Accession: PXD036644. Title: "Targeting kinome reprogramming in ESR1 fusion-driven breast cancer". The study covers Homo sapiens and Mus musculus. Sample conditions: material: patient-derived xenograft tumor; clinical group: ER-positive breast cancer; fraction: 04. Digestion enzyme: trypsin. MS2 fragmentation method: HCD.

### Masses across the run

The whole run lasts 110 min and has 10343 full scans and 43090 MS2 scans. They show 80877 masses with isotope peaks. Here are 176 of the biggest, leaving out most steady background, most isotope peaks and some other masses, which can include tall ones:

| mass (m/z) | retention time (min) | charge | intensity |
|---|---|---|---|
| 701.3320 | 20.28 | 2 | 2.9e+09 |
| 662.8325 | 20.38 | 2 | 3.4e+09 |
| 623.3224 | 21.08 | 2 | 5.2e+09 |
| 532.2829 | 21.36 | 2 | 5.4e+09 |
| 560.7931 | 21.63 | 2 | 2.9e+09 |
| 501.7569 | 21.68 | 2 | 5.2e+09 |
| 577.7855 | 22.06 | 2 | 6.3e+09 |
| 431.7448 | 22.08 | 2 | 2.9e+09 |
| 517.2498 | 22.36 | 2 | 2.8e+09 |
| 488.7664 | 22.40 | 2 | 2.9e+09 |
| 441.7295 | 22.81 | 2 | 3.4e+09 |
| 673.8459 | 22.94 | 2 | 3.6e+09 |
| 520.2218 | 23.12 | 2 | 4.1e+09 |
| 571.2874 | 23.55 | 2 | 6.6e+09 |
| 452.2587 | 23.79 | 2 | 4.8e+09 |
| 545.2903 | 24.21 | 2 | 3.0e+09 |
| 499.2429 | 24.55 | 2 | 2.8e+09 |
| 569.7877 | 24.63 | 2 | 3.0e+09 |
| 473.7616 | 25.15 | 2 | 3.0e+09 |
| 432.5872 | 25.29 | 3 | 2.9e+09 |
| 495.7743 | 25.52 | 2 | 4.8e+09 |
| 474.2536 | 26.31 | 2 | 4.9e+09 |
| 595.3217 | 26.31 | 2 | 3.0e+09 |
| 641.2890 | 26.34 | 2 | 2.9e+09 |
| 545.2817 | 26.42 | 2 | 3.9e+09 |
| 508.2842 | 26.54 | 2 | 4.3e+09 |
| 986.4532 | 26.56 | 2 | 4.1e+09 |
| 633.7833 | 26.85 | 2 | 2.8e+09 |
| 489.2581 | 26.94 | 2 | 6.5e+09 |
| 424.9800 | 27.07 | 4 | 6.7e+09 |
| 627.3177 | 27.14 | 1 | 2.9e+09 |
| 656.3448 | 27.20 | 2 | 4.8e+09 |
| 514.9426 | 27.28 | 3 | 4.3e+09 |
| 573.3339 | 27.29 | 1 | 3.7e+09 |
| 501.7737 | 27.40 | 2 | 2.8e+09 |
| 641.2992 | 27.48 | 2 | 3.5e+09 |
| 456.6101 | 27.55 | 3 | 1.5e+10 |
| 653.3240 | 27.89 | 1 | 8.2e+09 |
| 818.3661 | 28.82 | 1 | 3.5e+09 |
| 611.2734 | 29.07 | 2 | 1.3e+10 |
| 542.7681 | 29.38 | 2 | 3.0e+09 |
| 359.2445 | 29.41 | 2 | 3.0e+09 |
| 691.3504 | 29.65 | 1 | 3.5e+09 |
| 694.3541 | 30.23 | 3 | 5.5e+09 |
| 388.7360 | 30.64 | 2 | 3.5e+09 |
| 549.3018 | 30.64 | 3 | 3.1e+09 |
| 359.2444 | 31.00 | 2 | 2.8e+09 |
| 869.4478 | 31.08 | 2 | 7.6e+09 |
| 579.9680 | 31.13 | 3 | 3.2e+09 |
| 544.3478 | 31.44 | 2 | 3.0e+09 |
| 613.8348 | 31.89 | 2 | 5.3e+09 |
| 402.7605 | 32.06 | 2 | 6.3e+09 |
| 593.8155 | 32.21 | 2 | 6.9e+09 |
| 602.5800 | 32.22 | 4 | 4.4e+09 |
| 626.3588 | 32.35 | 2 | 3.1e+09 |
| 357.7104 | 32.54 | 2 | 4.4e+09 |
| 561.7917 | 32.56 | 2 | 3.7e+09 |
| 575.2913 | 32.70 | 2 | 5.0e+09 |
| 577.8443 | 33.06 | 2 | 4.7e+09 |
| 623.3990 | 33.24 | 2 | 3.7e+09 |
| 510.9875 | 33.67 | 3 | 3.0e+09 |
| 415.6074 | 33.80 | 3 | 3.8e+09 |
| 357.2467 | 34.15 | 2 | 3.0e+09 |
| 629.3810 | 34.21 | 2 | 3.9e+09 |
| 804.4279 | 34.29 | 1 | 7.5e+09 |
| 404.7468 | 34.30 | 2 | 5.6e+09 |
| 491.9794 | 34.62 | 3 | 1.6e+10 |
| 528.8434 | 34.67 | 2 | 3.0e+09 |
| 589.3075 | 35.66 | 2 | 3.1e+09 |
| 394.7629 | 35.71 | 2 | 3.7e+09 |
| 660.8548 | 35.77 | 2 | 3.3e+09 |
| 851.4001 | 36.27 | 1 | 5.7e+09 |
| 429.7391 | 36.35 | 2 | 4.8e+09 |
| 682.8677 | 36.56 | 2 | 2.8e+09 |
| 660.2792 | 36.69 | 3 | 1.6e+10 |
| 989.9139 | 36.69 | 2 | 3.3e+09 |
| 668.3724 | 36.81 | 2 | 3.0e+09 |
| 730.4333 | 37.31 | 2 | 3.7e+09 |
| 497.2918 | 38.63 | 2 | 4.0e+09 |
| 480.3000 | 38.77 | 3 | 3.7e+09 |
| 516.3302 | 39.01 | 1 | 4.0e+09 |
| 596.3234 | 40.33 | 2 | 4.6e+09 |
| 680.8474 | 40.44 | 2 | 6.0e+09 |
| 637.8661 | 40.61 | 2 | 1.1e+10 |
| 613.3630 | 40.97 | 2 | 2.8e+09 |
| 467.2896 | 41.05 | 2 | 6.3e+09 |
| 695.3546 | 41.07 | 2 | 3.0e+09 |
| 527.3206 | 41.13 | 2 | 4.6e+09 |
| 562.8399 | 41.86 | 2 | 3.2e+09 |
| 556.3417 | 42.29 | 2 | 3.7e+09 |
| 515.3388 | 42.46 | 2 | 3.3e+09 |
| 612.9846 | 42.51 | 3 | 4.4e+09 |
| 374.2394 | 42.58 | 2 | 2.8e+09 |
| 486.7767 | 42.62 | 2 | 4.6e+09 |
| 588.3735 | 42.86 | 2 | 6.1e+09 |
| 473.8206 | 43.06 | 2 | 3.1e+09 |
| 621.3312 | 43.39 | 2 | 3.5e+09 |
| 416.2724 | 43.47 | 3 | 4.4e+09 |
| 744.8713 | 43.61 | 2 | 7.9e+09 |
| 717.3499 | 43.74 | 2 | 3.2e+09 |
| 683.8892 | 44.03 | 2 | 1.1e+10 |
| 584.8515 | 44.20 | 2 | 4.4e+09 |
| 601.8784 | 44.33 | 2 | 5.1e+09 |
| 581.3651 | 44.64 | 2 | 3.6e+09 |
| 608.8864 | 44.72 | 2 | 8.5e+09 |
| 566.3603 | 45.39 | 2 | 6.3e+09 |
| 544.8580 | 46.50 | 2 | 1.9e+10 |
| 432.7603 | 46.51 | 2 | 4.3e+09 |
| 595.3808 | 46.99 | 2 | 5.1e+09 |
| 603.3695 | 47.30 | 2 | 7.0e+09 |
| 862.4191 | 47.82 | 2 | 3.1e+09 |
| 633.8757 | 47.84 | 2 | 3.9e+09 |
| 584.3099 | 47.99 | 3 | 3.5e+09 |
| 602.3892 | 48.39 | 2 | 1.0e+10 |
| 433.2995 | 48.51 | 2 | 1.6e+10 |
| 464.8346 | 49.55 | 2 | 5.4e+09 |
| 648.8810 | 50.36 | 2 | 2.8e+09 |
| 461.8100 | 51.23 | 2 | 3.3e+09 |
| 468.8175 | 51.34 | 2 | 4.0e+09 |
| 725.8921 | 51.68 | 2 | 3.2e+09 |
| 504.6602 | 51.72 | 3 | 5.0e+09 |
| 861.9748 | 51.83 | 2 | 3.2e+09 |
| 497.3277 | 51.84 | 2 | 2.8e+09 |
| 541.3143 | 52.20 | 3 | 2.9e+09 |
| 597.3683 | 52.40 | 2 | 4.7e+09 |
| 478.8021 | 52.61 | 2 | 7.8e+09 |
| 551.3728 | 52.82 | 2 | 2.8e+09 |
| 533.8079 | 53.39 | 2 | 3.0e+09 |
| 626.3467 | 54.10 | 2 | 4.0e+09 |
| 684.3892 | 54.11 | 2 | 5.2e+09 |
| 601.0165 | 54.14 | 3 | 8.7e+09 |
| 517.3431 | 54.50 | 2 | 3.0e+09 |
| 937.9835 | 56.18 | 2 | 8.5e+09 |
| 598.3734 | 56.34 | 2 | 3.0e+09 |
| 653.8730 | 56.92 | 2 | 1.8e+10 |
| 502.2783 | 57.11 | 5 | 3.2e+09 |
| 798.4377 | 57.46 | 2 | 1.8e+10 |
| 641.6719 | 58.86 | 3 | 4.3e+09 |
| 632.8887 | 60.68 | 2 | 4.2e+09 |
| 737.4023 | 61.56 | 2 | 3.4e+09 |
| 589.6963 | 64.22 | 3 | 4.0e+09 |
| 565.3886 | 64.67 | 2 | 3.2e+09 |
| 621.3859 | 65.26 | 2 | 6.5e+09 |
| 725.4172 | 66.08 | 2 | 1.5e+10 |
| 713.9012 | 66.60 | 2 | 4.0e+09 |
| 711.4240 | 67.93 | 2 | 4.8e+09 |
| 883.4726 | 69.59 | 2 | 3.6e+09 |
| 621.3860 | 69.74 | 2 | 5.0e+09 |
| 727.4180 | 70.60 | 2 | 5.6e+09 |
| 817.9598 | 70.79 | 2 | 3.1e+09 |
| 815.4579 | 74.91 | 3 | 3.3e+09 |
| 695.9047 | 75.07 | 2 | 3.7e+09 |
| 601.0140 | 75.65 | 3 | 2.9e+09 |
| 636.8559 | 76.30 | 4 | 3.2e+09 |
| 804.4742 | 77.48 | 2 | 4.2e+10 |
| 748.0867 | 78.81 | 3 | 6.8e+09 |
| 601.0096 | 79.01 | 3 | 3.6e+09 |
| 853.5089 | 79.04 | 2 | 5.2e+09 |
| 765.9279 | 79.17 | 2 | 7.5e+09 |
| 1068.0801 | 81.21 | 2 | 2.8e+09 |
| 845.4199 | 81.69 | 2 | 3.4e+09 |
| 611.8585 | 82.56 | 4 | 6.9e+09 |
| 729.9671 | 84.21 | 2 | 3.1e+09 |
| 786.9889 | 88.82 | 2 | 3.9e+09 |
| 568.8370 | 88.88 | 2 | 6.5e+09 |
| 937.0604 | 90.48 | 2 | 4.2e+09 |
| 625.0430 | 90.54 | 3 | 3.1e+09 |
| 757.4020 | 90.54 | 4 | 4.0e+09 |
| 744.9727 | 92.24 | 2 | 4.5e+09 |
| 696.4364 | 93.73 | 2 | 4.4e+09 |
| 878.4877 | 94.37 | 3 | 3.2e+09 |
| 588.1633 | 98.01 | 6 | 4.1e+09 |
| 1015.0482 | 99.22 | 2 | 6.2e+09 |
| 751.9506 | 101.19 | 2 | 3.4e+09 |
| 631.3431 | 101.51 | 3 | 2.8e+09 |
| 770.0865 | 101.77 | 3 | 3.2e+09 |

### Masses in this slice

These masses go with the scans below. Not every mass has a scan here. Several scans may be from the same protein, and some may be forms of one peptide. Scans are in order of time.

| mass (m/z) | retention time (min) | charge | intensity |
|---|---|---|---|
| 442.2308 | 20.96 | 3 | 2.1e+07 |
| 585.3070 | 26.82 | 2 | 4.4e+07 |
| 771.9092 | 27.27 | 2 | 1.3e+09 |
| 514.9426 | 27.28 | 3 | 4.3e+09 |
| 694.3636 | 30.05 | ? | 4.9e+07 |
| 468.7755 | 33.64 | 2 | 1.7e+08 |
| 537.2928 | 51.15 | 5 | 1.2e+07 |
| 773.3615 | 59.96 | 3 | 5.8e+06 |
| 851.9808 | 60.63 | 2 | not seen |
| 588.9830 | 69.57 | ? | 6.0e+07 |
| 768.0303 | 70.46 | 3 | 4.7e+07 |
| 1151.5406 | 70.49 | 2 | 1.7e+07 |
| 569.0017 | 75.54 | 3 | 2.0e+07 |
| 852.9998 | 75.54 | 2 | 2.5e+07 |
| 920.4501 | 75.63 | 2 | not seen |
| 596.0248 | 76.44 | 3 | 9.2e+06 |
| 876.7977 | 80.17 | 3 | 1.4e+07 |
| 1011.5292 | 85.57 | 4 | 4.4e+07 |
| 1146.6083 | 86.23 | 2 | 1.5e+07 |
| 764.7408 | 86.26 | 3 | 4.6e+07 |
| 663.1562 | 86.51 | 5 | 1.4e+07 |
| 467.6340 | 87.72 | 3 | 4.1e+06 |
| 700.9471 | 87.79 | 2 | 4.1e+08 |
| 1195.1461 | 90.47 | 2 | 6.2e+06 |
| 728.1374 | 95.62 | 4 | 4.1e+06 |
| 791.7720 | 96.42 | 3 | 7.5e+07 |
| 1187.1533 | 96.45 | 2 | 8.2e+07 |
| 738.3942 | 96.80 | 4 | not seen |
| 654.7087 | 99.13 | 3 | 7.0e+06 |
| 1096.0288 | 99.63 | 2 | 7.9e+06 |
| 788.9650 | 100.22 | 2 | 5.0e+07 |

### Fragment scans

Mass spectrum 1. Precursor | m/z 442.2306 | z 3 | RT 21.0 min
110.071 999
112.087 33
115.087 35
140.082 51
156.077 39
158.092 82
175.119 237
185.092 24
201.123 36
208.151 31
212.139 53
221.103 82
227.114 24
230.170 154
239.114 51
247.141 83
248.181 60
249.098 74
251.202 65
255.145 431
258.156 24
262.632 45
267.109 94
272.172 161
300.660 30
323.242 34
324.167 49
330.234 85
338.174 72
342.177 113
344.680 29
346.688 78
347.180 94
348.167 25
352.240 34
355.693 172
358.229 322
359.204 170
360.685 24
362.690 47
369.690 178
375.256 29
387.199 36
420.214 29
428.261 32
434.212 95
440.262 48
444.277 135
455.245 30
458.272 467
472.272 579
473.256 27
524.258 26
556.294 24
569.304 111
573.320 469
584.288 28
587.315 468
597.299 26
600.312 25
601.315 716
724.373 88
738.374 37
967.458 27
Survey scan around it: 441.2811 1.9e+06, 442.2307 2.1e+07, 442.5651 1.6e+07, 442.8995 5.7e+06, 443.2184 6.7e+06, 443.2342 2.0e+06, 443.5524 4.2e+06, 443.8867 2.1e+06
Matched peaks:
y1 +R 175.119
y2 +P 272.172
y3 +S 359.204
y4 +V 458.272
y5 +E 587.315
y6 +H 724.373
y6^2 362.690
y8 +NE 967.458
b1 +(+229.16)-Q 358.229
b2 +N 472.272
b3 +E 601.315
b4 +H 738.374
b4^2 369.690
b5^2 +E 434.212
y1-NH3 158.092
y2-NH3 255.145
y3-NH3 342.177
y4-H2O 440.262
y5-H2O 569.304
b2-NH3 455.245
b3-NH3 584.288
b4-H2O^2 360.685
a1 330.234
a2 444.277
a3 573.320
internal SP 185.092
internal EH-CO 239.114
internal EH-H2O 249.098
internal EH 267.109
imm(H) 110.071
imm(R-NH3) 112.087
whole tag 230.170
Best hit: (+229.16)-QNEHEVSPR
Probability correct: 0.99

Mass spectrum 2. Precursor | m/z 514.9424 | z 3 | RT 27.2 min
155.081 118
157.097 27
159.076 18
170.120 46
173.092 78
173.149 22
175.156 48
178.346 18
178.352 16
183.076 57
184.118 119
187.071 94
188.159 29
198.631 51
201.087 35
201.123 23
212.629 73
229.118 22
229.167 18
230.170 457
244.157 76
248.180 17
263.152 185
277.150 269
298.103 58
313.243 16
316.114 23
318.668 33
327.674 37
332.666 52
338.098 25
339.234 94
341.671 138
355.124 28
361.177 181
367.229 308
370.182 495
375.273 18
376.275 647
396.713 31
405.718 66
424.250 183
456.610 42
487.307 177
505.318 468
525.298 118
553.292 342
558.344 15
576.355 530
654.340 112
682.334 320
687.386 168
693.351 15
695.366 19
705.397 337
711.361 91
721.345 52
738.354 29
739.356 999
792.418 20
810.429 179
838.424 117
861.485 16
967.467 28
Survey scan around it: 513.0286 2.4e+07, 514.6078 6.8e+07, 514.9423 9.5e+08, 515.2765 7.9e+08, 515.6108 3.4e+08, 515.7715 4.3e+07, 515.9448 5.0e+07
Matched peaks:
y1 +K(+229.16) 376.275
y2 +E 505.318
y3 +A 576.355
y4 +E 705.397
y6 +GV 861.485
b1 +(+229.16)-H 367.229
b1^2 184.118
b2 +G 424.250
b2^2 212.629
b3 +E 553.292
b3^2 277.150
b4 +E 682.334
b4^2 341.671
b5 +G 739.356
b5^2 370.182
b6 +V 838.424
b7 +E 967.467
y2-H2O 487.307
y2-H2O^2 244.157
y3-H2O 558.344
y4-H2O 687.386
b4-H2O^2 332.666
b5-H2O 721.345
b5-H2O^2 361.177
a1 339.234
a3 525.298
a4 654.340
a5 711.361
a6 810.429
internal GV 157.097
internal GE-CO 159.076
internal EA-CO 173.092
internal EA-H2O 183.076
internal GE 187.071
internal EA 201.087
internal VE-CO 201.123
internal VE 229.118
internal GEE-H2O 298.103
internal GEE 316.114
whole tag 230.170
Best hit: (+229.16)-HGEEGVEAEK(+229.16)
Probability correct: 0.99

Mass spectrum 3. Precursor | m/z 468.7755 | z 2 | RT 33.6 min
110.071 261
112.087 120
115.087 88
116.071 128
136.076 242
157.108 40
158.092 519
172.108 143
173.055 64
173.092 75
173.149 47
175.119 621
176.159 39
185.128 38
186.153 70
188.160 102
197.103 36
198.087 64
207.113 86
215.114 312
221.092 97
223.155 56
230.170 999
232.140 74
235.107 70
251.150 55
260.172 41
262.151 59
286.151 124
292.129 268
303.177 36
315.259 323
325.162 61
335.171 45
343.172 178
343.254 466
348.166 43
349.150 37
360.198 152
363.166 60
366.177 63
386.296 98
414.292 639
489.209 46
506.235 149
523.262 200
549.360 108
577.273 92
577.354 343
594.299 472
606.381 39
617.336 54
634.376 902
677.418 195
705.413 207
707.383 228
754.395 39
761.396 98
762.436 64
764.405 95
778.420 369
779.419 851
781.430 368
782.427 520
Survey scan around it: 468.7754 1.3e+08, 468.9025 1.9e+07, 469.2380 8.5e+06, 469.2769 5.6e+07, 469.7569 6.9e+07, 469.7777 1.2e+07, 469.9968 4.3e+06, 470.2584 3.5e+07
Matched peaks:
y1 +R 175.119
y2 +G 232.140
y3 +A 303.177
y4 +G 360.198
y5 +Y 523.262
y6 +A 594.299
b1 +(+229.16)-L 343.254
b2 +A 414.292
b3 +Y 577.354
b4 +G 634.376
b5 +A 705.413
b6 +G 762.436
y1-H2O 157.108
y1-NH3 158.092
y2-NH3 215.114
y3-NH3 286.151
y4-NH3 343.172
y5-NH3 506.235
y6-NH3 577.273
a1 315.259
a2 386.296
a3 549.360
a4 606.381
a5 677.418
internal AY-CO 207.113
internal YG 221.092
internal AY 235.107
internal AYG 292.129
internal YGAG 349.150
internal AYGA 363.166
imm(R-NH3) 112.087
imm(Y) 136.076
whole tag 230.170
Best hit: (+229.16)-LAYGAGR
Probability correct: 0.99

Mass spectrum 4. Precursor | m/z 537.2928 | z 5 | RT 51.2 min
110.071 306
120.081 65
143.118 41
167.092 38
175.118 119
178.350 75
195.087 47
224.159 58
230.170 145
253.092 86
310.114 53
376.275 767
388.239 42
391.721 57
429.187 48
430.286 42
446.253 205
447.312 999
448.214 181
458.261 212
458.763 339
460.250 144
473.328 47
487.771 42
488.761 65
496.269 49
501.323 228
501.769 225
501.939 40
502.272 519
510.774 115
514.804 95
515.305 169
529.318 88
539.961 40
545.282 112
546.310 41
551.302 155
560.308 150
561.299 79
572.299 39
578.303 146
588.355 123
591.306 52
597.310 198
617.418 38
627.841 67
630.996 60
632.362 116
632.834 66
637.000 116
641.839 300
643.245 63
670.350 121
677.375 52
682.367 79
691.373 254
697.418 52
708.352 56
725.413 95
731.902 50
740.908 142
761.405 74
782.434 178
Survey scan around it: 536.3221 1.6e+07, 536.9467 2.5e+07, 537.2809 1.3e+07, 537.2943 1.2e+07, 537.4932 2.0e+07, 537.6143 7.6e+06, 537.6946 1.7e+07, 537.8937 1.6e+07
Matched peaks:
y1 +K(+229.16) 376.275
y2 +A 447.312
y2^2 224.159
y4 +GL 617.418
b2 +(+229.16)-TG 388.239
b3 +I 501.323
b4 +S 588.355
b5 +H 725.413
b6 +G 782.434
b6^2 391.721
b7^2 +H 460.250
b8^2 +T 510.774
b9^2 +V 560.308
b10^2 +Y 641.839
b11^2 +V 691.373
b12^2 +V 740.908
b13^3 +H 539.961
b14^3 +D 578.303
b15^3 +G 597.310
b18^3 +FEG 708.352
y2-NH3 430.286
b8-H2O^2 501.769
b9-H2O^2 551.302
b10-H2O^2 632.834
b11-H2O^2 682.367
b12-H2O^2 731.902
a3 473.328
a5 697.418
internal HG-CO 167.092
internal HG 195.087
internal HD 253.092
internal HDG 310.114
imm(H) 110.071
imm(F) 120.081
whole tag 230.170
Best hit: (+229.16)-TGISHGHTVYVVHDGFEGLAK(+229.16)
Probability correct: 0.99

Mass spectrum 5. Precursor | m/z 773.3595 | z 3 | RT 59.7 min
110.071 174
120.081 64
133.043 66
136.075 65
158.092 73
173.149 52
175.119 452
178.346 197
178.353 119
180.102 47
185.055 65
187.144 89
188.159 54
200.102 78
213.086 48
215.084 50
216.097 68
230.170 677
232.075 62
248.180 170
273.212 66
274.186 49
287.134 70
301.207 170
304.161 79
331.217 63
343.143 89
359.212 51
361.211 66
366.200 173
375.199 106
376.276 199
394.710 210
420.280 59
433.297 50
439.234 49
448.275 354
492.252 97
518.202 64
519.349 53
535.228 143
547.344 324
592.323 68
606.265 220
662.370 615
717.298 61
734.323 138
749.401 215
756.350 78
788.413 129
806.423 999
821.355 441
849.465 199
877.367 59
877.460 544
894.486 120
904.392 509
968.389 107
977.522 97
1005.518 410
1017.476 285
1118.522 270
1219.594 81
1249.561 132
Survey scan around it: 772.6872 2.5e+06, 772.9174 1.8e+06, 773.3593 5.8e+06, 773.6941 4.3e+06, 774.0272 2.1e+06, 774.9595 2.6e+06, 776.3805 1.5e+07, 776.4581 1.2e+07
Matched peaks:
y1 +R 175.119
y2 +E 304.161
y3 +A 375.199
y4 +C(+57.02) 535.228
y5 +A 606.265
y6 +Q 734.323
y7 +S 821.355
y8 +M(+15.99) 968.389
b1 +(+229.16)-A 301.207
b2 +F 448.275
b3 +V 547.344
b4 +D 662.370
b5 +S 749.401
b6 +G 806.423
b7 +A 877.460
b8 +Q 1005.518
y1-NH3 158.092
y2-NH3 287.134
y4-NH3 518.202
y6-NH3 717.298
y8-CH4SO 904.392
y9-CH4SO 1017.476
y10-CH4SO 1118.522
y11-CH4SO 1249.561
y16-H2O^2 877.367
b6-H2O 788.413
b10-H2O 1219.594
a1 273.212
a2 420.280
a3 519.349
a7 849.465
a8 977.522
internal AQ 200.102
internal SQ 216.097
internal AC(+57.02) 232.075
imm(F) 120.081
imm(C(cam)) 133.043
whole tag 230.170
Best hit: (+229.16)-AFVDSGAQMTIM(+15.99)SQAC(+57.02)AER
Probability correct: 0.98

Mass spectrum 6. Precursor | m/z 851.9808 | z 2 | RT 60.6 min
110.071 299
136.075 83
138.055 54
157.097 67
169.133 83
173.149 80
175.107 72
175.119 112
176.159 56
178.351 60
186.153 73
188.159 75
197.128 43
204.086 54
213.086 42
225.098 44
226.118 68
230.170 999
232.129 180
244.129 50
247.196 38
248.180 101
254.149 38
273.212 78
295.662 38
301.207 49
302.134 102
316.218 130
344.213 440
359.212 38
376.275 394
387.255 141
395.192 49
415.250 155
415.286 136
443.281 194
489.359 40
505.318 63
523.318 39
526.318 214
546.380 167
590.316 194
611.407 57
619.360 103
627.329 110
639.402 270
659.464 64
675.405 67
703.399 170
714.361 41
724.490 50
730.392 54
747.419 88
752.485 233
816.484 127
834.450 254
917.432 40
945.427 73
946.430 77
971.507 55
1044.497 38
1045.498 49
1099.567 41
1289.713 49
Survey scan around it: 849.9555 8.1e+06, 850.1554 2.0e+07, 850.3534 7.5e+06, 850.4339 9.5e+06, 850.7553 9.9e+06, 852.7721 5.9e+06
Matched peaks:
y1 +K(+229.16) 376.275
y2 +L 489.359
y3 +G 546.380
y4 +I 659.464
b1 +(+229.16)-N 344.213
b2 +A 415.250
b4 +PD 627.329
b5 +S 714.361
b7 +AC(+57.02) 945.427
b8 +V 1044.497
a1 316.218
a2 387.255
a7 917.432
whole tag 230.170
b7+i 946.430
b8+i 1045.498
Best hit: (+229.16)-NAPDSAC(+57.02)VIGLK(+229.16)
Probability correct: 0.99

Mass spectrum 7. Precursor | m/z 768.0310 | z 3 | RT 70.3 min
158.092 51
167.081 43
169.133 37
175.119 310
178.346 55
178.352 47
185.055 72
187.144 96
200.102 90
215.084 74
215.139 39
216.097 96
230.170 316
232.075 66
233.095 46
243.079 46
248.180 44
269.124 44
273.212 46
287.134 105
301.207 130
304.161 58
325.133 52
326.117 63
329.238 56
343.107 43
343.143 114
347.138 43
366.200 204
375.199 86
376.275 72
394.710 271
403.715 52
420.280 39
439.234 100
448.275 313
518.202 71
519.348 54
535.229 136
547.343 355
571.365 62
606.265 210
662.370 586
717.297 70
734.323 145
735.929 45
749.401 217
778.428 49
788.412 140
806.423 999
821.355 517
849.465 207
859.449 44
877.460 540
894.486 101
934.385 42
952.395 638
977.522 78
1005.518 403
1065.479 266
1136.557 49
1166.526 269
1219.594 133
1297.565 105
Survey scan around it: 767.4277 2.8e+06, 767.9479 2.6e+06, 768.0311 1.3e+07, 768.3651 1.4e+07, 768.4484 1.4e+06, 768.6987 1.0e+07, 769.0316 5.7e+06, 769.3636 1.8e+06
Relative to scan 5, this peptide measures about 15.99 Da lighter. Recurring here: that scan's b8, y1, y2, y3, y4, y5, y6 and y7. Shifted by that mass: scan 5's y8 to 952.395.
Matched peaks:
y1 +R 175.119
y2 +E 304.161
y3 +A 375.199
y4 +C(+57.02) 535.229
y5 +A 606.265
y6 +Q 734.323
y7 +S 821.355
y8 +M 952.395
y9 +I 1065.479
y10 +T 1166.526
y11 +M 1297.565
b1 +(+229.16)-A 301.207
b2 +F 448.275
b3 +V 547.343
b4 +D 662.370
b5 +S 749.401
b6 +G 806.423
b7 +A 877.460
b8 +Q 1005.518
b9 +M 1136.557
y1-NH3 158.092
y2-NH3 287.134
y4-NH3 518.202
y6-NH3 717.297
y8-H2O 934.385
b6-H2O 788.412
b7-H2O 859.449
b10-H2O 1219.594
a1 273.212
a2 420.280
a3 519.348
a6 778.428
a7 849.465
a8 977.522
internal TI-CO 187.144
internal AQ 200.102
internal MT-H2O 215.084
internal TI 215.139
internal SQ 216.097
internal AC(+57.02) 232.075
internal MT 233.095
internal MSQ 347.138
whole tag 230.170
Best hit: (+229.16)-AFVDSGAQMTIMSQAC(+57.02)AER
Probability correct: 0.99

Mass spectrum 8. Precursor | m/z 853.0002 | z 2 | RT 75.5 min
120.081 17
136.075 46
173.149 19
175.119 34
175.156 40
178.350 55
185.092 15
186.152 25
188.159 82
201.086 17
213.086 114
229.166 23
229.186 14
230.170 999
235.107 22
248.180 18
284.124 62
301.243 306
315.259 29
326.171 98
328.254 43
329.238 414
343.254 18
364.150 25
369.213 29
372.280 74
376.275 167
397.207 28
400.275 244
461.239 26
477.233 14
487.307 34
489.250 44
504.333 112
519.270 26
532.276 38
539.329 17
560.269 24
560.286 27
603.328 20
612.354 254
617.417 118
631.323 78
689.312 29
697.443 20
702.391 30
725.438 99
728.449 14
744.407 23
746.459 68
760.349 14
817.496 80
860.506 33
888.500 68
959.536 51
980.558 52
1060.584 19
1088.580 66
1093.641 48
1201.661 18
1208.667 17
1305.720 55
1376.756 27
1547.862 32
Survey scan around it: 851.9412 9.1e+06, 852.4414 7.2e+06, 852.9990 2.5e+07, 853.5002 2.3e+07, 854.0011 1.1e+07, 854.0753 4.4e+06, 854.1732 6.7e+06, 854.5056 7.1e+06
Matched peaks:
y1 +K(+229.16) 376.275
y2 +Q 504.333
y3 +L 617.417
y4 +E 746.459
y5 +A 817.496
y6 +Y 980.558
y7 +L 1093.641
y8 +D 1208.667
y9 +P 1305.720
y10 +A 1376.756
b1 +(+229.16)-V 329.238
b2 +A 400.275
b4 +PD 612.354
b5 +L 725.438
b6 +Y 888.500
b7 +A 959.536
b8 +E 1088.580
b9 +L 1201.661
y2-NH3 487.307
y4-H2O 728.449
a1 301.243
a2 372.280
a5 697.443
a6 860.506
a8 1060.584
internal PD-CO 185.092
internal AE 201.086
internal PD 213.086
internal YA 235.107
internal APD 284.124
internal PDL 326.171
internal YAE 364.150
internal APDL 397.207
internal LYAE 477.233
internal PDLYA 560.269
internal PDLYAE 689.312
imm(Y) 136.075
whole tag 230.170
Best hit: (+229.16)-VAPDLYAELQK(+229.16)
Probability correct: 0.99

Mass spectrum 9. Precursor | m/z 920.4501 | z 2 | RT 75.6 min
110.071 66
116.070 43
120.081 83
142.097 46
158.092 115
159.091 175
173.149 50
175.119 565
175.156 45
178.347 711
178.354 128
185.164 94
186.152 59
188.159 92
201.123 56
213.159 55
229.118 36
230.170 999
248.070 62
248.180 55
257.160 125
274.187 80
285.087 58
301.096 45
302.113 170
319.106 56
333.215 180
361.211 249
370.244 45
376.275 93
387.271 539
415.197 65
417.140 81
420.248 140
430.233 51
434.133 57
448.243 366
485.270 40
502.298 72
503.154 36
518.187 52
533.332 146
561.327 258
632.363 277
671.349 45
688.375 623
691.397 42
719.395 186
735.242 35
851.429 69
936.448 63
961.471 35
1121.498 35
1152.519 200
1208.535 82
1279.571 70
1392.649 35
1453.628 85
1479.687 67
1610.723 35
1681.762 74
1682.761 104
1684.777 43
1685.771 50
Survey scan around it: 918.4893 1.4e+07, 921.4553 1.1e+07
Matched peaks:
y1 +R 175.119
y2 +V 274.187
y3 +I 387.271
y4 +D 502.298
y5 +W 688.375
y8 +GTD 961.471
y9 +C(+57.02) 1121.498
y10 +S 1208.535
y11 +A 1279.571
y12 +L 1392.649
y13 +S 1479.687
b1 +(+229.16)-M 361.211
b2 +S 448.243
b3 +L 561.327
b4 +A 632.363
b5 +S 719.395
b7 +C(+57.02)G 936.448
b9 +TD 1152.519
b11 +WD 1453.628
y1-NH3 158.092
y2-NH3 257.160
y3-NH3 370.244
y4-NH3 485.270
y5-NH3 671.349
b2-H2O 430.233
a1 333.215
a2 420.248
a3 533.332
a5 691.397
internal IV-CO 185.164
internal SL 201.123
internal IV 213.159
internal DI 229.118
internal SC(+57.02) 248.070
internal ASC(+57.02)-H2O 301.096
internal DW 302.113
internal ASC(+57.02) 319.106
internal WDI 415.197
internal DWD 417.140
internal C(+57.02)GTD 434.133
internal TDWD 518.187
imm(W) 159.091
whole tag 230.170
Best hit: (+229.16)-MSLASC(+57.02)GTDWDIVR
Probability correct: 0.99

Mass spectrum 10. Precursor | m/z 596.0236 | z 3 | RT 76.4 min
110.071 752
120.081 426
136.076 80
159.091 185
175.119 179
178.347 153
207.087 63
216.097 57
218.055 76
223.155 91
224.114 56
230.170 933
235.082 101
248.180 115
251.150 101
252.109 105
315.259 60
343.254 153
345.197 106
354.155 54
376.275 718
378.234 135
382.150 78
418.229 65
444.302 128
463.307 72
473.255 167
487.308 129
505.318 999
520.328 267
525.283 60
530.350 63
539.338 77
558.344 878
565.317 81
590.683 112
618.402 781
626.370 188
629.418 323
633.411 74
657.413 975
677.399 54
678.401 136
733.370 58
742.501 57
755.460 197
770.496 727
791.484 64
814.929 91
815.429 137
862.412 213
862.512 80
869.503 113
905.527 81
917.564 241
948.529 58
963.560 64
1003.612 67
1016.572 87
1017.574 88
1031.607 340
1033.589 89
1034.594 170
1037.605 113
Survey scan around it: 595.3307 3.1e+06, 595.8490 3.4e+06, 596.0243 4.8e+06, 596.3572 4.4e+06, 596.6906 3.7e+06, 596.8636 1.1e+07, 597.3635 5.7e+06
Matched peaks:
y1 +K(+229.16) 376.275
y2 +E 505.318
y3 +L 618.402
y4 +H 755.460
y4^2 378.234
y5 +N 869.503
y6 +F 1016.572
b1 +(+229.16)-L 343.254
b2 +T 444.302
b3 +N 558.344
b4 +V 657.413
b5 +L 770.496
b6 +F 917.564
b7 +N 1031.607
y2-H2O 487.308
a1 315.259
a3 530.350
a4 629.418
a5 742.501
a7 1003.612
internal TN 216.097
internal HL-CO 223.155
internal NH-CO 224.114
internal HL 251.150
internal NH 252.109
imm(H) 110.071
imm(F) 120.081
whole tag 230.170
y6+i 1017.574
Best hit: (+229.16)-LTNVLFNHLEK(+229.16)
Probability correct: 0.99
Likely interfering peptide: (+229.16)-TSFLLNLR, charge 2, m/z 596.87; its peaks: y1 175.119, b3 565.317, b4 678.401, b5 791.484, y7 862.512, b6 905.527

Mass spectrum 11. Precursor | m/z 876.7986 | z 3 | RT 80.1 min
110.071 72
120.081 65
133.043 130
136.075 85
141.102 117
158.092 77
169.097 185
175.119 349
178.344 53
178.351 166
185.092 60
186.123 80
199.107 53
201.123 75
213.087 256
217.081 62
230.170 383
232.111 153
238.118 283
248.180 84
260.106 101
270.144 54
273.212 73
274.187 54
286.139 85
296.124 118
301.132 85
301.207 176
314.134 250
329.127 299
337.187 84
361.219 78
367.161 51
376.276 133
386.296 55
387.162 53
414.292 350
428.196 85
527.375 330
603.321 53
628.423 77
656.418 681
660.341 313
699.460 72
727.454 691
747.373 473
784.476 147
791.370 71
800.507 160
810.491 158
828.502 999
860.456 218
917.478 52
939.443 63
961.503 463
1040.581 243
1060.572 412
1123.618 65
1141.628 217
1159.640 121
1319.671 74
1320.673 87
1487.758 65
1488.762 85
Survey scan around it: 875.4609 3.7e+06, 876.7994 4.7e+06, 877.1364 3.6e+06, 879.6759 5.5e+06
Matched peaks:
y1 +R 175.119
y2 +V 274.187
y3 +S 361.219
y5 +NQ 603.321
y6 +G 660.341
y7 +S 747.373
y8 +L 860.456
y9 +T 961.503
y10 +V 1060.572
y11 +V 1159.640
y12 +C(+57.02) 1319.671
y14 +PA 1487.758
b1 +(+229.16)-A 301.207
b2 +L 414.292
b3 +L 527.375
b4 +E 656.418
b5 +A 727.454
b6 +T 828.502
b8 +PD 1040.581
b9 +T 1141.628
y1-NH3 158.092
b6-H2O 810.491
b9-H2O 1123.618
a1 273.212
a2 386.296
a4 628.423
a5 699.460
a6 800.507
internal PA-CO 141.102
internal PA 169.097
internal PD-CO 185.092
internal TP 199.107
internal VT 201.123
internal PD 213.087
internal DT 217.081
internal C(+57.02)V-CO 232.111
internal C(+57.02)V 260.106
internal ATP 270.144
internal TPD-H2O 296.124
internal TPD 314.134
internal PAC(+57.02) 329.127
internal SGNQ 387.162
internal PAC(+57.02)V 428.196
imm(C(cam)) 133.043
whole tag 230.170
y12+i 1320.673
y14+i 1488.762
Best hit: (+229.16)-ALLEATPDTPAC(+57.02)VVTLSGNQSVR
Probability correct: 0.99

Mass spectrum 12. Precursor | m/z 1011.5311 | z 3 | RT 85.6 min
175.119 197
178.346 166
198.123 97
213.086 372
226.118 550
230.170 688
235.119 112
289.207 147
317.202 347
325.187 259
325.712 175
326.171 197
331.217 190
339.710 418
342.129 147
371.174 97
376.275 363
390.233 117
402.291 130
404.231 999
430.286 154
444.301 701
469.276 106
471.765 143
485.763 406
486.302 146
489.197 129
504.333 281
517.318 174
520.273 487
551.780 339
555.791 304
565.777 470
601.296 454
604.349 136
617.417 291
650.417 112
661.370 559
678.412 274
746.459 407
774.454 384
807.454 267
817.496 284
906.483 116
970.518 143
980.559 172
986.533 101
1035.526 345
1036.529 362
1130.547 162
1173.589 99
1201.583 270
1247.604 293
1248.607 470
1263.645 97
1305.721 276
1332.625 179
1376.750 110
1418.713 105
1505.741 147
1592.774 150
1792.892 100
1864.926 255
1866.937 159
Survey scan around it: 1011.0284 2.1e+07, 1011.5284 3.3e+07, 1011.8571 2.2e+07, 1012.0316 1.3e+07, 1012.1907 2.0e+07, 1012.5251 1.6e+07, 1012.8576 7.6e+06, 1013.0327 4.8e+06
Against scan 8, this peptide measures about 1327.59 Da heavier. The peaks in common include that scan's y1, y2, y3, y4, y5, y6, y9 and y10.
Matched peaks:
y1 +K(+229.16) 376.275
y2 +Q 504.333
y3 +L 617.417
y4 +E 746.459
y5 +A 817.496
y6 +Y 980.559
y9 +PDL 1305.721
y10 +A 1376.750
b1 +(+229.16)-T 331.217
b2 +L 444.301
b4 +PH 678.412
b4^2 339.710
b5 +E 807.454
b5^2 404.231
b6 +Y 970.518
b6^2 485.763
b7 +C(+57.02) 1130.547
b7^2 565.777
b8 +A 1201.583
b8^2 601.296
b9 +M 1332.625
a4 650.417
a8 1173.589
internal PQ-CO 198.123
internal PD 213.086
internal PQ 226.118
internal PH 235.119
internal PQV 325.187
internal PDL 326.171
whole tag 230.170
Best hit: (+229.16)-TLPHEYC(+57.02)AMPQVAPDLYAELQK(+229.16)
Probability correct: 0.90

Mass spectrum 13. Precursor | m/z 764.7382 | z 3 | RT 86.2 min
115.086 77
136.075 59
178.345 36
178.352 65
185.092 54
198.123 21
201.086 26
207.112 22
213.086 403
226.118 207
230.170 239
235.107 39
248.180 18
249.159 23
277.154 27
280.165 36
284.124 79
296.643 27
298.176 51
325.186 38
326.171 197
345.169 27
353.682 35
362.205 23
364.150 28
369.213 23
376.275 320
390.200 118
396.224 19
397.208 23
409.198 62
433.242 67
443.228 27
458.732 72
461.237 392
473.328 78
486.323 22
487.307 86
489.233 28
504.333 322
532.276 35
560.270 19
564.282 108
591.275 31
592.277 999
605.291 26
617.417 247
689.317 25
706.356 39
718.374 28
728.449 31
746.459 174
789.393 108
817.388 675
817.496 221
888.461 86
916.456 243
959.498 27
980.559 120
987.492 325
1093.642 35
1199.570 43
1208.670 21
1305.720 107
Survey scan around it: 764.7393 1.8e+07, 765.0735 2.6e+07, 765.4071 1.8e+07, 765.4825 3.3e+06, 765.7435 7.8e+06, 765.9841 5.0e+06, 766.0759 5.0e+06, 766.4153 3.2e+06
Relative to scan 8, this peptide measures about 587.21 Da heavier. The peaks in common include that scan's y2, y3, y4, y5, y6, y7, y8 and y9. Shifted by that mass: scan 8's b1 to 916.456 (b6 here), b2 to 987.492 (b7 here), b4 to 1199.570 (b9 here).
Matched peaks:
y1 +K(+229.16) 376.275
y2 +Q 504.333
y3 +L 617.417
y4 +E 746.459
y5 +A 817.496
y6 +Y 980.559
y7 +L 1093.642
y8 +D 1208.670
y9 +P 1305.720
b1 +(+229.16)-C(+57.02) 390.200
b2 +A 461.237
b3 +M 592.277
b5 +PQ 817.388
b6 +V 916.456
b7 +A 987.492
b9 +PD 1199.570
y2-H2O 486.323
y2-NH3 487.307
y4-H2O 728.449
b2-H2O 443.228
a1 362.205
a2 433.242
a3 564.282
a5 789.393
a6 888.461
a7 959.498
internal PD-CO 185.092
internal PQ-CO 198.123
internal AE 201.086
internal YA-CO 207.112
internal PD 213.086
internal PQ 226.118
internal YA 235.107
internal LY-CO 249.159
internal LY 277.154
internal APD 284.124
internal PQV 325.186
internal PDL 326.171
internal YAE 364.150
internal PQVA 396.224
internal APDL 397.208
internal PDLY 489.233
internal PDLYA 560.270
internal PDLYAE 689.317
imm(Y) 136.075
whole tag 230.170
Best hit: (+229.16)-C(+57.02)AMPQVAPDLYAELQK(+229.16)
Probability correct: 0.99

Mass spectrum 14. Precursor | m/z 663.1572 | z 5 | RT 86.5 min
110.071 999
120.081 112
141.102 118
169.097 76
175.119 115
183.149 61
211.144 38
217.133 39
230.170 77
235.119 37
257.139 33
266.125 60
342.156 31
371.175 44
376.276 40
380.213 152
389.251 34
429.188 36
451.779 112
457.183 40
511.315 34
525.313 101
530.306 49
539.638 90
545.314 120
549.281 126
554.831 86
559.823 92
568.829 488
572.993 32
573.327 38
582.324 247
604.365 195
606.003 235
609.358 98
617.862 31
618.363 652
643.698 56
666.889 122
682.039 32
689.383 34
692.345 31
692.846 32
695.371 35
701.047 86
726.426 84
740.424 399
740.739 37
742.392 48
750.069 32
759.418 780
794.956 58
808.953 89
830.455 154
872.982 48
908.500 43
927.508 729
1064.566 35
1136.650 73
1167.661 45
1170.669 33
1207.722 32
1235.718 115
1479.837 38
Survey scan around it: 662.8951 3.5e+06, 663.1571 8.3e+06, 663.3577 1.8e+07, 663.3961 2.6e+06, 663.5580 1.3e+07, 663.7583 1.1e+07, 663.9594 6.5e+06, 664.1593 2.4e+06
Matched peaks:
y1 +R 175.119
y3 +TI 389.251
y4 +C(+57.02) 549.281
y6 +PL 759.418
y6^2 380.213
y7 +A 830.455
y8 +P 927.508
y9 +H 1064.566
y12^2 +N(+0.98)GF 692.345
b3^2 +(+229.16)-K(+229.16)WE 451.779
b4^2 +F 525.313
b5 +S 1136.650
b5^2 568.829
b6 +V 1235.718
b6^2 618.363
b7^2 +P 666.889
b8 +F 1479.837
b8^2 740.424
b9^2 +H 808.953
b9^3 539.638
b10^2 +Q 872.982
b10^3 582.324
b11^2 +A 908.500
b11^3 606.003
b12^3 +L 643.698
b13^3 +N(+0.98) 682.039
b14^3 +G 701.047
b15^3 +F 750.069
y6-NH3 742.392
b5-H2O^2 559.823
b6-H2O^2 609.358
a6 1207.722
internal PA-CO 141.102
internal PA 169.097
internal PL-CO 183.149
internal PL 211.144
internal HP 235.119
internal HQ 266.125
internal GFH 342.156
internal PLC(+57.02) 371.175
internal N(+0.98)GFH 457.183
imm(H) 110.071
imm(F) 120.081
whole tag 230.170
y12^2+i 692.846
Best hit: (+229.16)-K(+229.16)WEFSVPFHQALN(+0.98)GFHPAPLC(+57.02)TIR
Probability correct: 0.80
Could also be: (+229.16)-K(+229.16)WEFSVPFHQALNGFHPAPLC(+57.02)TIR via the M+1 peak 0.10
Either deamidation, or the instrument picked a heavier isotope.

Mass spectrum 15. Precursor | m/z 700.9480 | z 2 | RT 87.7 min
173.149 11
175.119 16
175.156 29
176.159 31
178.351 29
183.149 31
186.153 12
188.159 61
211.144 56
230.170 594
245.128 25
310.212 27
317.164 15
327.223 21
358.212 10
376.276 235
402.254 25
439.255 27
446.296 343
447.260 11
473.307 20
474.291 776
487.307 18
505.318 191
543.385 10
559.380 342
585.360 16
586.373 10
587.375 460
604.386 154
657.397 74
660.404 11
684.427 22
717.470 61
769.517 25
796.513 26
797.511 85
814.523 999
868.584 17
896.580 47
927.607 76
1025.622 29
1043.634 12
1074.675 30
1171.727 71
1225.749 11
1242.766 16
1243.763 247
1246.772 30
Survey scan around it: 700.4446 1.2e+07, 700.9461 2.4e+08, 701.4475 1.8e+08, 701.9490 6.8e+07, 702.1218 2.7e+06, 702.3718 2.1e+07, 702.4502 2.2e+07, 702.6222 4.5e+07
Matched peaks:
y1 +K(+229.16) 376.276
y2 +E 505.318
y3 +V 604.386
y4 +L 717.470
y5 +P 814.523
y6 +I 927.607
y7 +F 1074.675
b1 +(+229.16)-P 327.223
b2 +F 474.291
b3 +I 587.375
b4 +P 684.427
b5 +L 797.511
b6 +V 896.580
b7 +E 1025.622
y2-H2O 487.307
y3-H2O 586.373
y5-H2O 796.513
a2 446.296
a3 559.380
a5 769.517
a6 868.584
internal IP-CO 183.149
internal IP 211.144
internal PLV 310.212
internal FIP 358.212
internal PLVE 439.255
whole tag 230.170
Best hit: (+229.16)-PFIPLVEK(+229.16)
Probability correct: 0.99

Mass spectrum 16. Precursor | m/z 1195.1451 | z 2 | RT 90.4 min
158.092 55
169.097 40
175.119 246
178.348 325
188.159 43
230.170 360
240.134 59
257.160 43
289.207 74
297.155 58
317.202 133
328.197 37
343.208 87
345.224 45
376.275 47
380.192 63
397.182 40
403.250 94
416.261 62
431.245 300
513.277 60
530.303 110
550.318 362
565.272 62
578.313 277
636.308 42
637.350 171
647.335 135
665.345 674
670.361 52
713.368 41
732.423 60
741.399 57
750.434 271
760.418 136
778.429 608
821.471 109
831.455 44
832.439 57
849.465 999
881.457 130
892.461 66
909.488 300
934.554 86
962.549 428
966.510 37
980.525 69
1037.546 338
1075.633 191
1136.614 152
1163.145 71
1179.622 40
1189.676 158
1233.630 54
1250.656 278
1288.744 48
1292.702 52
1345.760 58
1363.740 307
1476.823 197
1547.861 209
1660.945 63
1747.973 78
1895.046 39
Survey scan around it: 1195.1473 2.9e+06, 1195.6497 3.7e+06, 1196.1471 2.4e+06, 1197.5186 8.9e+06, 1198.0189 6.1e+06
Matched peaks:
y1 +R 175.119
y3 +AV 345.224
y4 +A 416.261
y5 +N 530.303
b1 +(+229.16)-S 317.202
b2 +N 431.245
b3 +F 578.313
b4 +S 665.345
b5 +L 778.429
b6 +A 849.465
b7 +I 962.549
b8 +L 1075.633
b9 +N 1189.676
b10 +V 1288.744
b11 +G 1345.760
y1-NH3 158.092
y2-NH3 257.160
y3-NH3 328.197
y5-NH3 513.277
y7-CH4SO 670.361
y8-CH4SO 741.399
y10-CH4SO 909.488
y11-CH4SO 980.525
y12-CH4SO 1037.546
y13-CH4SO 1136.614
y14-CH4SO 1250.656
y15-CH4SO 1363.740
y16-CH4SO 1476.823
y17-CH4SO 1547.861
y18-CH4SO 1660.945
y19-CH4SO 1747.973
y20-CH4SO 1895.046
b4-H2O 647.335
b5-H2O 760.418
b6-H2O 831.455
b6-NH3 832.439
a1 289.207
a2 403.250
a3 550.318
a4 637.350
a5 750.434
a6 821.471
a7 934.554
precursor-CH4SO^2 1163.145
internal AP 169.097
internal APA 240.134
internal GAPA 297.155
whole tag 230.170
Best hit: (+229.16)-SNFSLAILNVGAPAAGM(+15.99)NAAVR
Probability correct: 0.99

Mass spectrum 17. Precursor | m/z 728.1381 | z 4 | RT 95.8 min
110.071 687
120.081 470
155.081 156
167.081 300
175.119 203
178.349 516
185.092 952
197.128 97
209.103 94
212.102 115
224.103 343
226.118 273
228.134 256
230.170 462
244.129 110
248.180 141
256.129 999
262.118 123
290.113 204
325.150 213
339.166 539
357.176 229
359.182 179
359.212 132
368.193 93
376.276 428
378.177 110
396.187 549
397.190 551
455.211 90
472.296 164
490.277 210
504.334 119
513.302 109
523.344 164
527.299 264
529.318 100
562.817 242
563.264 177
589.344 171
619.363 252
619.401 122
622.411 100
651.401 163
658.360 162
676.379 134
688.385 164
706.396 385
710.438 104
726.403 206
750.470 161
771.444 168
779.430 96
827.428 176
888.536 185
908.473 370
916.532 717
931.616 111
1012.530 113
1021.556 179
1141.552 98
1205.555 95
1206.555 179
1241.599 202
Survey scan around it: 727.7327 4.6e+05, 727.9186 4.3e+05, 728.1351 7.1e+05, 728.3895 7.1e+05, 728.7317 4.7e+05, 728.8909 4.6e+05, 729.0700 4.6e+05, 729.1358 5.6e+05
Matched peaks:
y1 +R 175.119
y3 +LW(+15.99) 490.277
y4 +V 589.344
y5 +H 726.403
y8 +GTQ 1012.530
y11 +GGD 1241.599
b1 +(+229.16)-E 359.212
b2 +L 472.296
b3 +F 619.363
b4 +S 706.396
b6 +PL 916.532
b7^2 +H 527.299
b8^2 +A 562.817
b10^2 +LN 676.379
y2-H2O 359.182
b4-H2O 688.385
a6 888.536
internal GIG 228.134
imm(H) 110.071
imm(F) 120.081
whole tag 230.170
Best hit: (+229.16)-ELFSPLHALNFGIGGDGTQHVLW(+15.99)R
Probability correct: 0.75

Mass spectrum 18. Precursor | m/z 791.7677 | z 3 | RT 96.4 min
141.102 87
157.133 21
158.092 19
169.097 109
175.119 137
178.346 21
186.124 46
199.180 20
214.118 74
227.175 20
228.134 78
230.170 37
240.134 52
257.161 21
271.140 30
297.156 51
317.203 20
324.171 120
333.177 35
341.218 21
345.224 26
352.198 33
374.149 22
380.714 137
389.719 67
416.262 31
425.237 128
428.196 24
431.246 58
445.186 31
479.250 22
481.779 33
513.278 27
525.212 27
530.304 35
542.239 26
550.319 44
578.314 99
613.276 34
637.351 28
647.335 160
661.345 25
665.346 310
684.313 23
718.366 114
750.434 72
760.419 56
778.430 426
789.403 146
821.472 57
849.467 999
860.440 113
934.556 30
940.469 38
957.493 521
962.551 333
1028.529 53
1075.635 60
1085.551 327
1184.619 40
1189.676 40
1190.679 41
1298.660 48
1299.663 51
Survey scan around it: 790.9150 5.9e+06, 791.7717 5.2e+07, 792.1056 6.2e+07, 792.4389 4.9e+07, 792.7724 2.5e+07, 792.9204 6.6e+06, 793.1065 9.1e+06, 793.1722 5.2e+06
Compared with scan 16, the neutral mass is about 15.99 Da lighter. Shared peaks include scan 16's b6, b7, b8, b9, y1, y3, y4 and y5.
Matched peaks:
y1 +R 175.119
y3 +AV 345.224
y4 +A 416.262
y5 +N 530.304
y6 +M 661.345
y7 +G 718.366
y8 +A 789.403
y9 +A 860.440
y10 +P 957.493
y10^2 479.250
y11 +A 1028.529
y12 +G 1085.551
y13 +V 1184.619
y14 +N 1298.660
b1 +(+229.16)-S 317.203
b2 +N 431.246
b3 +F 578.314
b4 +S 665.346
b5 +L 778.430
b6 +A 849.467
b7 +I 962.551
b8 +L 1075.635
b9 +N 1189.676
y1-NH3 158.092
y2-NH3 257.161
y5-NH3 513.278
y10-NH3 940.469
b4-H2O 647.335
b5-H2O 760.419
a3 550.319
a4 637.351
a5 750.434
a6 821.472
a7 934.556
internal AP-CO 141.102
internal AP 169.097
internal NV-CO 186.124
internal IL-CO 199.180
internal NV 214.118
internal IL 227.175
internal LN 228.134
internal APA 240.134
internal NVG 271.140
internal GAPA 297.156
internal ILN 341.218
internal AGMN 374.149
internal PAAGM 428.196
internal PAAGMN 542.239
whole tag 230.170
b9+i 1190.679
y14+i 1299.663
Best hit: (+229.16)-SNFSLAILNVGAPAAGMNAAVR
Probability correct: 0.99

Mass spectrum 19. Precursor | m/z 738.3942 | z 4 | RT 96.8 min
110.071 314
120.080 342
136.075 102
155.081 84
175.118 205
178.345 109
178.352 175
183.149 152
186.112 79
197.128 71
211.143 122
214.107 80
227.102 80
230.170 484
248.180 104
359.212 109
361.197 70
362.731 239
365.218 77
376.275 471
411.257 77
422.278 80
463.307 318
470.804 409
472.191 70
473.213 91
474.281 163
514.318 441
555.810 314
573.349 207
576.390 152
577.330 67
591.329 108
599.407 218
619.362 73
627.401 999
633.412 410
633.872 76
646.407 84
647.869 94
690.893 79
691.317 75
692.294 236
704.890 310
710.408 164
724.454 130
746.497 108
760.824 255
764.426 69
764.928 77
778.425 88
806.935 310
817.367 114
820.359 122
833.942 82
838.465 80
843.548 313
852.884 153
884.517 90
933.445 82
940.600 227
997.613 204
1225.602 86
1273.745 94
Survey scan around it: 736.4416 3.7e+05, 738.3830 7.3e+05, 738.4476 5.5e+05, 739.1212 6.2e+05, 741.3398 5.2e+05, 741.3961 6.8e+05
Matched peaks:
y1 +R 175.118
y2 +W 361.197
y3 +L 474.281
y4 +V 573.349
y5 +H 710.408
y6 +Q 838.465
y11 1225.602
b1 +(+229.16)-E 359.212
b3 +LF 619.362
b7^2 555.810
b8^2 +A 591.329
b9^2 +L 647.869
b10^2 +N 704.890
b11^2 +F 778.425
b12^2 +G 806.935
imm(H) 110.071
imm(F) 120.080
whole tag 230.170
Best hit: (+229.16)-ELFSPLH(+57.02)ALNFGIGGDGTQHVLWR
Probability correct: 0.70

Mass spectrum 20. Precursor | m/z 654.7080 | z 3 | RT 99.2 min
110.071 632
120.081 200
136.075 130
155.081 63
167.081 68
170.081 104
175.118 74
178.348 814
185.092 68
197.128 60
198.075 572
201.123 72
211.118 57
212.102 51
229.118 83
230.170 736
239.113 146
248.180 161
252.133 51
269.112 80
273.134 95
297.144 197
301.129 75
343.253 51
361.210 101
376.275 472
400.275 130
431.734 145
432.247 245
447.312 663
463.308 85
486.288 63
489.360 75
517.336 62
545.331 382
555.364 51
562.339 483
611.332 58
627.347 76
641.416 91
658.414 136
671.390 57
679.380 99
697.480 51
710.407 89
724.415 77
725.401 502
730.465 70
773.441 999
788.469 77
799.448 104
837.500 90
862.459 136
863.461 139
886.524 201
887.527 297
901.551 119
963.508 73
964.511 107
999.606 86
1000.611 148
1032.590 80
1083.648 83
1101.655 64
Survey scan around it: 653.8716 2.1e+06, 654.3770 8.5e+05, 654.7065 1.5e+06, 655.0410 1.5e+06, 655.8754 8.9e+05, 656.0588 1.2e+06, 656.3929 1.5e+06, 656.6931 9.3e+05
Matched peaks:
y1 +K(+229.16) 376.275
y2 +A 447.312
y3 +D 562.339
y4 +Y 725.401
y5 +H 862.459
y5^2 431.734
y6 +T 963.508
b1 +(+229.16)-M 361.210
b2 +A 432.247
b3 +I 545.331
b4 +I 658.414
b5 +D 773.441
b6 +I 886.524
b7 +L 999.606
a3 517.336
internal ID-CO 201.123
internal TH-CO 211.118
internal ID 229.118
internal TH 239.113
internal HY-CO 273.134
internal HY 301.129
imm(H) 110.071
imm(Y) 136.075
whole tag 230.170
y5+i 863.461
Best hit: (+229.16)-MAIIDILTHYDAK(+229.16)
Probability correct: 0.99

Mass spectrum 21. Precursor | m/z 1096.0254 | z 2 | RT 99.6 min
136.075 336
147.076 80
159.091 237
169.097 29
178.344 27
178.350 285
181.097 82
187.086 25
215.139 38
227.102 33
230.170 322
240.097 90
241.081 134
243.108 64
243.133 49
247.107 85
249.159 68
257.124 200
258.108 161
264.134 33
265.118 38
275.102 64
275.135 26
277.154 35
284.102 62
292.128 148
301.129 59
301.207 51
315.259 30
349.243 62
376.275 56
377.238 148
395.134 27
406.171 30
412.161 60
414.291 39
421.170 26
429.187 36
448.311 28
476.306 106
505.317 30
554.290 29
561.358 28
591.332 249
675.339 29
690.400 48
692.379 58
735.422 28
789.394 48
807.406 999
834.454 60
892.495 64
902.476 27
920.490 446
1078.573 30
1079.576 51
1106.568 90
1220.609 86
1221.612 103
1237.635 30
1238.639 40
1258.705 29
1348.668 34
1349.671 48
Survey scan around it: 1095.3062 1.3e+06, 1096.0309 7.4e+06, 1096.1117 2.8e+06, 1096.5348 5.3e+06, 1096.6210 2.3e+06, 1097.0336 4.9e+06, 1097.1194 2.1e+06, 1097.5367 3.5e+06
Matched peaks:
y1 +Q 147.076
y2 +Q 275.135
b1 +(+229.16)-F 377.238
b2 +V 476.306
b3 +D 591.332
b4 +T 692.379
b5 +D 807.406
b6 +I 920.490
b7 +W 1106.568
b8 +N 1220.609
b9 +Q 1348.668
y2-H2O 257.124
y2-NH3 258.108
y3-NH3 421.170
b5-H2O 789.394
b6-H2O 902.476
a1 349.243
a2 448.311
a6 892.495
a7 1078.573
internal LE-CO 215.139
internal NQ 243.108
internal LE 243.133
internal YL-CO 249.159
internal QY-CO 264.134
internal YL 277.154
internal QY 292.128
internal WN 301.129
internal NQY 406.171
internal WNQ 429.187
imm(Y) 136.075
imm(W) 159.091
whole tag 230.170
b8+i 1221.612
b9+i 1349.671
Best hit: (+229.16)-FVDTDIWNQYLEYQQ
Probability correct: 0.99

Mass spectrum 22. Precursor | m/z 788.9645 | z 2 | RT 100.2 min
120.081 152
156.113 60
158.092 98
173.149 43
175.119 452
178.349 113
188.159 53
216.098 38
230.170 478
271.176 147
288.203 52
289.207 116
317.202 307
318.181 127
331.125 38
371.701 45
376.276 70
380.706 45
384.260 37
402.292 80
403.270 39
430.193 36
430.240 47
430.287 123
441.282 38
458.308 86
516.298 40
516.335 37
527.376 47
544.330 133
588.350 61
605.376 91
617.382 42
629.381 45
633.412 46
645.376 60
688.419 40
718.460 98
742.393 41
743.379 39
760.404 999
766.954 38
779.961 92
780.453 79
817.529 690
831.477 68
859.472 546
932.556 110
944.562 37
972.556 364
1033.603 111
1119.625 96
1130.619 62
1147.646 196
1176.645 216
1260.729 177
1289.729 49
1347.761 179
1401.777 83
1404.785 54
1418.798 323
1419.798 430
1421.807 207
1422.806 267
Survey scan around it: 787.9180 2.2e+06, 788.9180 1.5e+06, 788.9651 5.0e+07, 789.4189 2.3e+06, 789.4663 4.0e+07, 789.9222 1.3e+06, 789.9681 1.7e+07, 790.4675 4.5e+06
Matched peaks:
y1 +R 175.119
y2 +L 288.203
y4 +GL 458.308
y5 +F 605.376
y6 +L 718.460
y7 +V 817.529
y8 +D 932.556
y9 +T 1033.603
y10 +N 1147.646
y11 +L 1260.729
b1 +(+229.16)-S 317.202
b2 +L 430.287
b3 +N 544.330
b4 +T 645.376
b5 +D 760.404
b6 +V 859.472
b7 +L 972.556
b8 +F 1119.625
b9 +G 1176.645
b10 +L 1289.729
y1-NH3 158.092
y2-NH3 271.176
y3-NH3 384.260
y4-NH3 441.282
y5-NH3 588.350
y10-NH3 1130.619
b5-H2O 742.393
b5-NH3 743.379
a1 289.207
a2 402.292
a3 516.335
a4 617.382
a6 831.477
a7 944.562
precursor-H2O^2 779.961
precursor-NH3^2 780.453
internal NT 216.098
internal LFG 318.181
internal NTD 331.125
internal NTDV 430.193
imm(F) 120.081
whole tag 230.170
Best hit: (+229.16)-SLNTDVLFGLLR
Probability correct: 0.99

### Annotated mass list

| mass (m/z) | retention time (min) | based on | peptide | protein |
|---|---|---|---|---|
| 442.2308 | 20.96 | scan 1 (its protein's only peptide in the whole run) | (+229.16)-QNEHEVSPR | Palmd (rests on one peptide) |
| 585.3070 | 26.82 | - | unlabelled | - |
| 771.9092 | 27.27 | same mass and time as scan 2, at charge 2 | (+229.16)-HGEEGVEAEK(+229.16) | ARMT1 |
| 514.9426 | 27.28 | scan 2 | (+229.16)-HGEEGVEAEK(+229.16) | ARMT1 |
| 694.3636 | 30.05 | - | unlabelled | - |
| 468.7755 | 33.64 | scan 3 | (+229.16)-LAYGAGR | DDI2 |
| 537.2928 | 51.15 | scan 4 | (+229.16)-TGISHGHTVYVVHDGFEGLAK(+229.16) | PFKL |
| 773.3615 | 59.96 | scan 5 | (+229.16)-AFVDSGAQMTIM(+15.99)SQAC(+57.02)AER | DDI2 (or a close relative) |
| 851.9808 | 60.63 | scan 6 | (+229.16)-NAPDSAC(+57.02)VIGLK(+229.16) | PFKL |
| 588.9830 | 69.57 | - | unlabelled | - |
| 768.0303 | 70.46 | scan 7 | (+229.16)-AFVDSGAQMTIMSQAC(+57.02)AER | DDI2 (or a close relative) |
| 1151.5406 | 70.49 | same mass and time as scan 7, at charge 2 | (+229.16)-AFVDSGAQMTIMSQAC(+57.02)AER | DDI2 (or a close relative) |
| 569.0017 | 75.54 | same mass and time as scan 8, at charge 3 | (+229.16)-VAPDLYAELQK(+229.16) | ARMT1 |
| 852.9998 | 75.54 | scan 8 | (+229.16)-VAPDLYAELQK(+229.16) | ARMT1 |
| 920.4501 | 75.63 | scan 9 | (+229.16)-MSLASC(+57.02)GTDWDIVR | DHX38 |
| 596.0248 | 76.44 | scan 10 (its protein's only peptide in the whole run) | (+229.16)-LTNVLFNHLEK(+229.16) | Rpap3 (rests on one peptide) |
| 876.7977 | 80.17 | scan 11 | (+229.16)-ALLEATPDTPAC(+57.02)VVTLSGNQSVR | PFKL |
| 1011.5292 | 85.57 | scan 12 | (+229.16)-TLPHEYC(+57.02)AMPQVAPDLYAELQK(+229.16) | ARMT1 |
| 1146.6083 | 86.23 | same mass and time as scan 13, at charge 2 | (+229.16)-C(+57.02)AMPQVAPDLYAELQK(+229.16) | ARMT1 |
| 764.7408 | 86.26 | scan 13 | (+229.16)-C(+57.02)AMPQVAPDLYAELQK(+229.16) | ARMT1 |
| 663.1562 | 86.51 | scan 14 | (+229.16)-K(+229.16)WEFSVPFHQALN(+0.98)GFHPAPLC(+57.02)TIR (uncertain) | ARMT1 |
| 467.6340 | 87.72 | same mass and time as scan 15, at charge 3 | (+229.16)-PFIPLVEK(+229.16) | ARMT1 |
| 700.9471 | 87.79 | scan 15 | (+229.16)-PFIPLVEK(+229.16) | ARMT1 |
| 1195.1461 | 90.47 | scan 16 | (+229.16)-SNFSLAILNVGAPAAGM(+15.99)NAAVR | PFKL |
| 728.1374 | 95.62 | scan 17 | (+229.16)-ELFSPLHALNFGIGGDGTQHVLW(+15.99)R (uncertain) | PAFAH1B3, if the peptide is right |
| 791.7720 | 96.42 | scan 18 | (+229.16)-SNFSLAILNVGAPAAGMNAAVR | PFKL |
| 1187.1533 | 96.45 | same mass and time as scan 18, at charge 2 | (+229.16)-SNFSLAILNVGAPAAGMNAAVR | PFKL |
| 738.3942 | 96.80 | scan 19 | (+229.16)-ELFSPLH(+57.02)ALNFGIGGDGTQHVLWR (uncertain) | PAFAH1B3, if the peptide is right |
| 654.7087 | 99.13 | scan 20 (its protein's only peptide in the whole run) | (+229.16)-MAIIDILTHYDAK(+229.16) | PIP4K2A (rests on one peptide) |
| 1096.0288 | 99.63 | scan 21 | (+229.16)-FVDTDIWNQYLEYQQ | ARMT1 |
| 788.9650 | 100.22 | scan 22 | (+229.16)-SLNTDVLFGLLR | DHX38 |

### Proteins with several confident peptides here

- Scans 2, 8, 12, 13, 14, 15 and 21: 7 peptides of Damage-control phosphatase ARMT1 (ARMT1, Q9H993, Homo sapiens). These scans cover residues 47-56, 74-96, 337-358 and 378-401 of its 441 residues.
- Scans 3, 5 and 7: 2 peptides of Protein DDI1 homolog 2 (DDI2, Q5TDH0, Homo sapiens). These scans cover residues 249-267 and 364-370 of its 399 residues. 1 of the peptides could also come from a close relative.
- Scans 4, 6, 11, 16 and 18: 4 peptides of ATP-dependent 6-phosphofructokinase, liver type (PFKL, P17858, Homo sapiens). These scans cover residues 323-345, 398-419, 424-444 and 702-713 of its 780 residues.
- Scans 9 and 22: 2 peptides of Pre-mRNA-splicing factor ATP-dependent RNA helicase PRP16 (DHX38, Q92620, Homo sapiens). These scans cover residues 658-669 and 1057-1070 of its 1227 residues.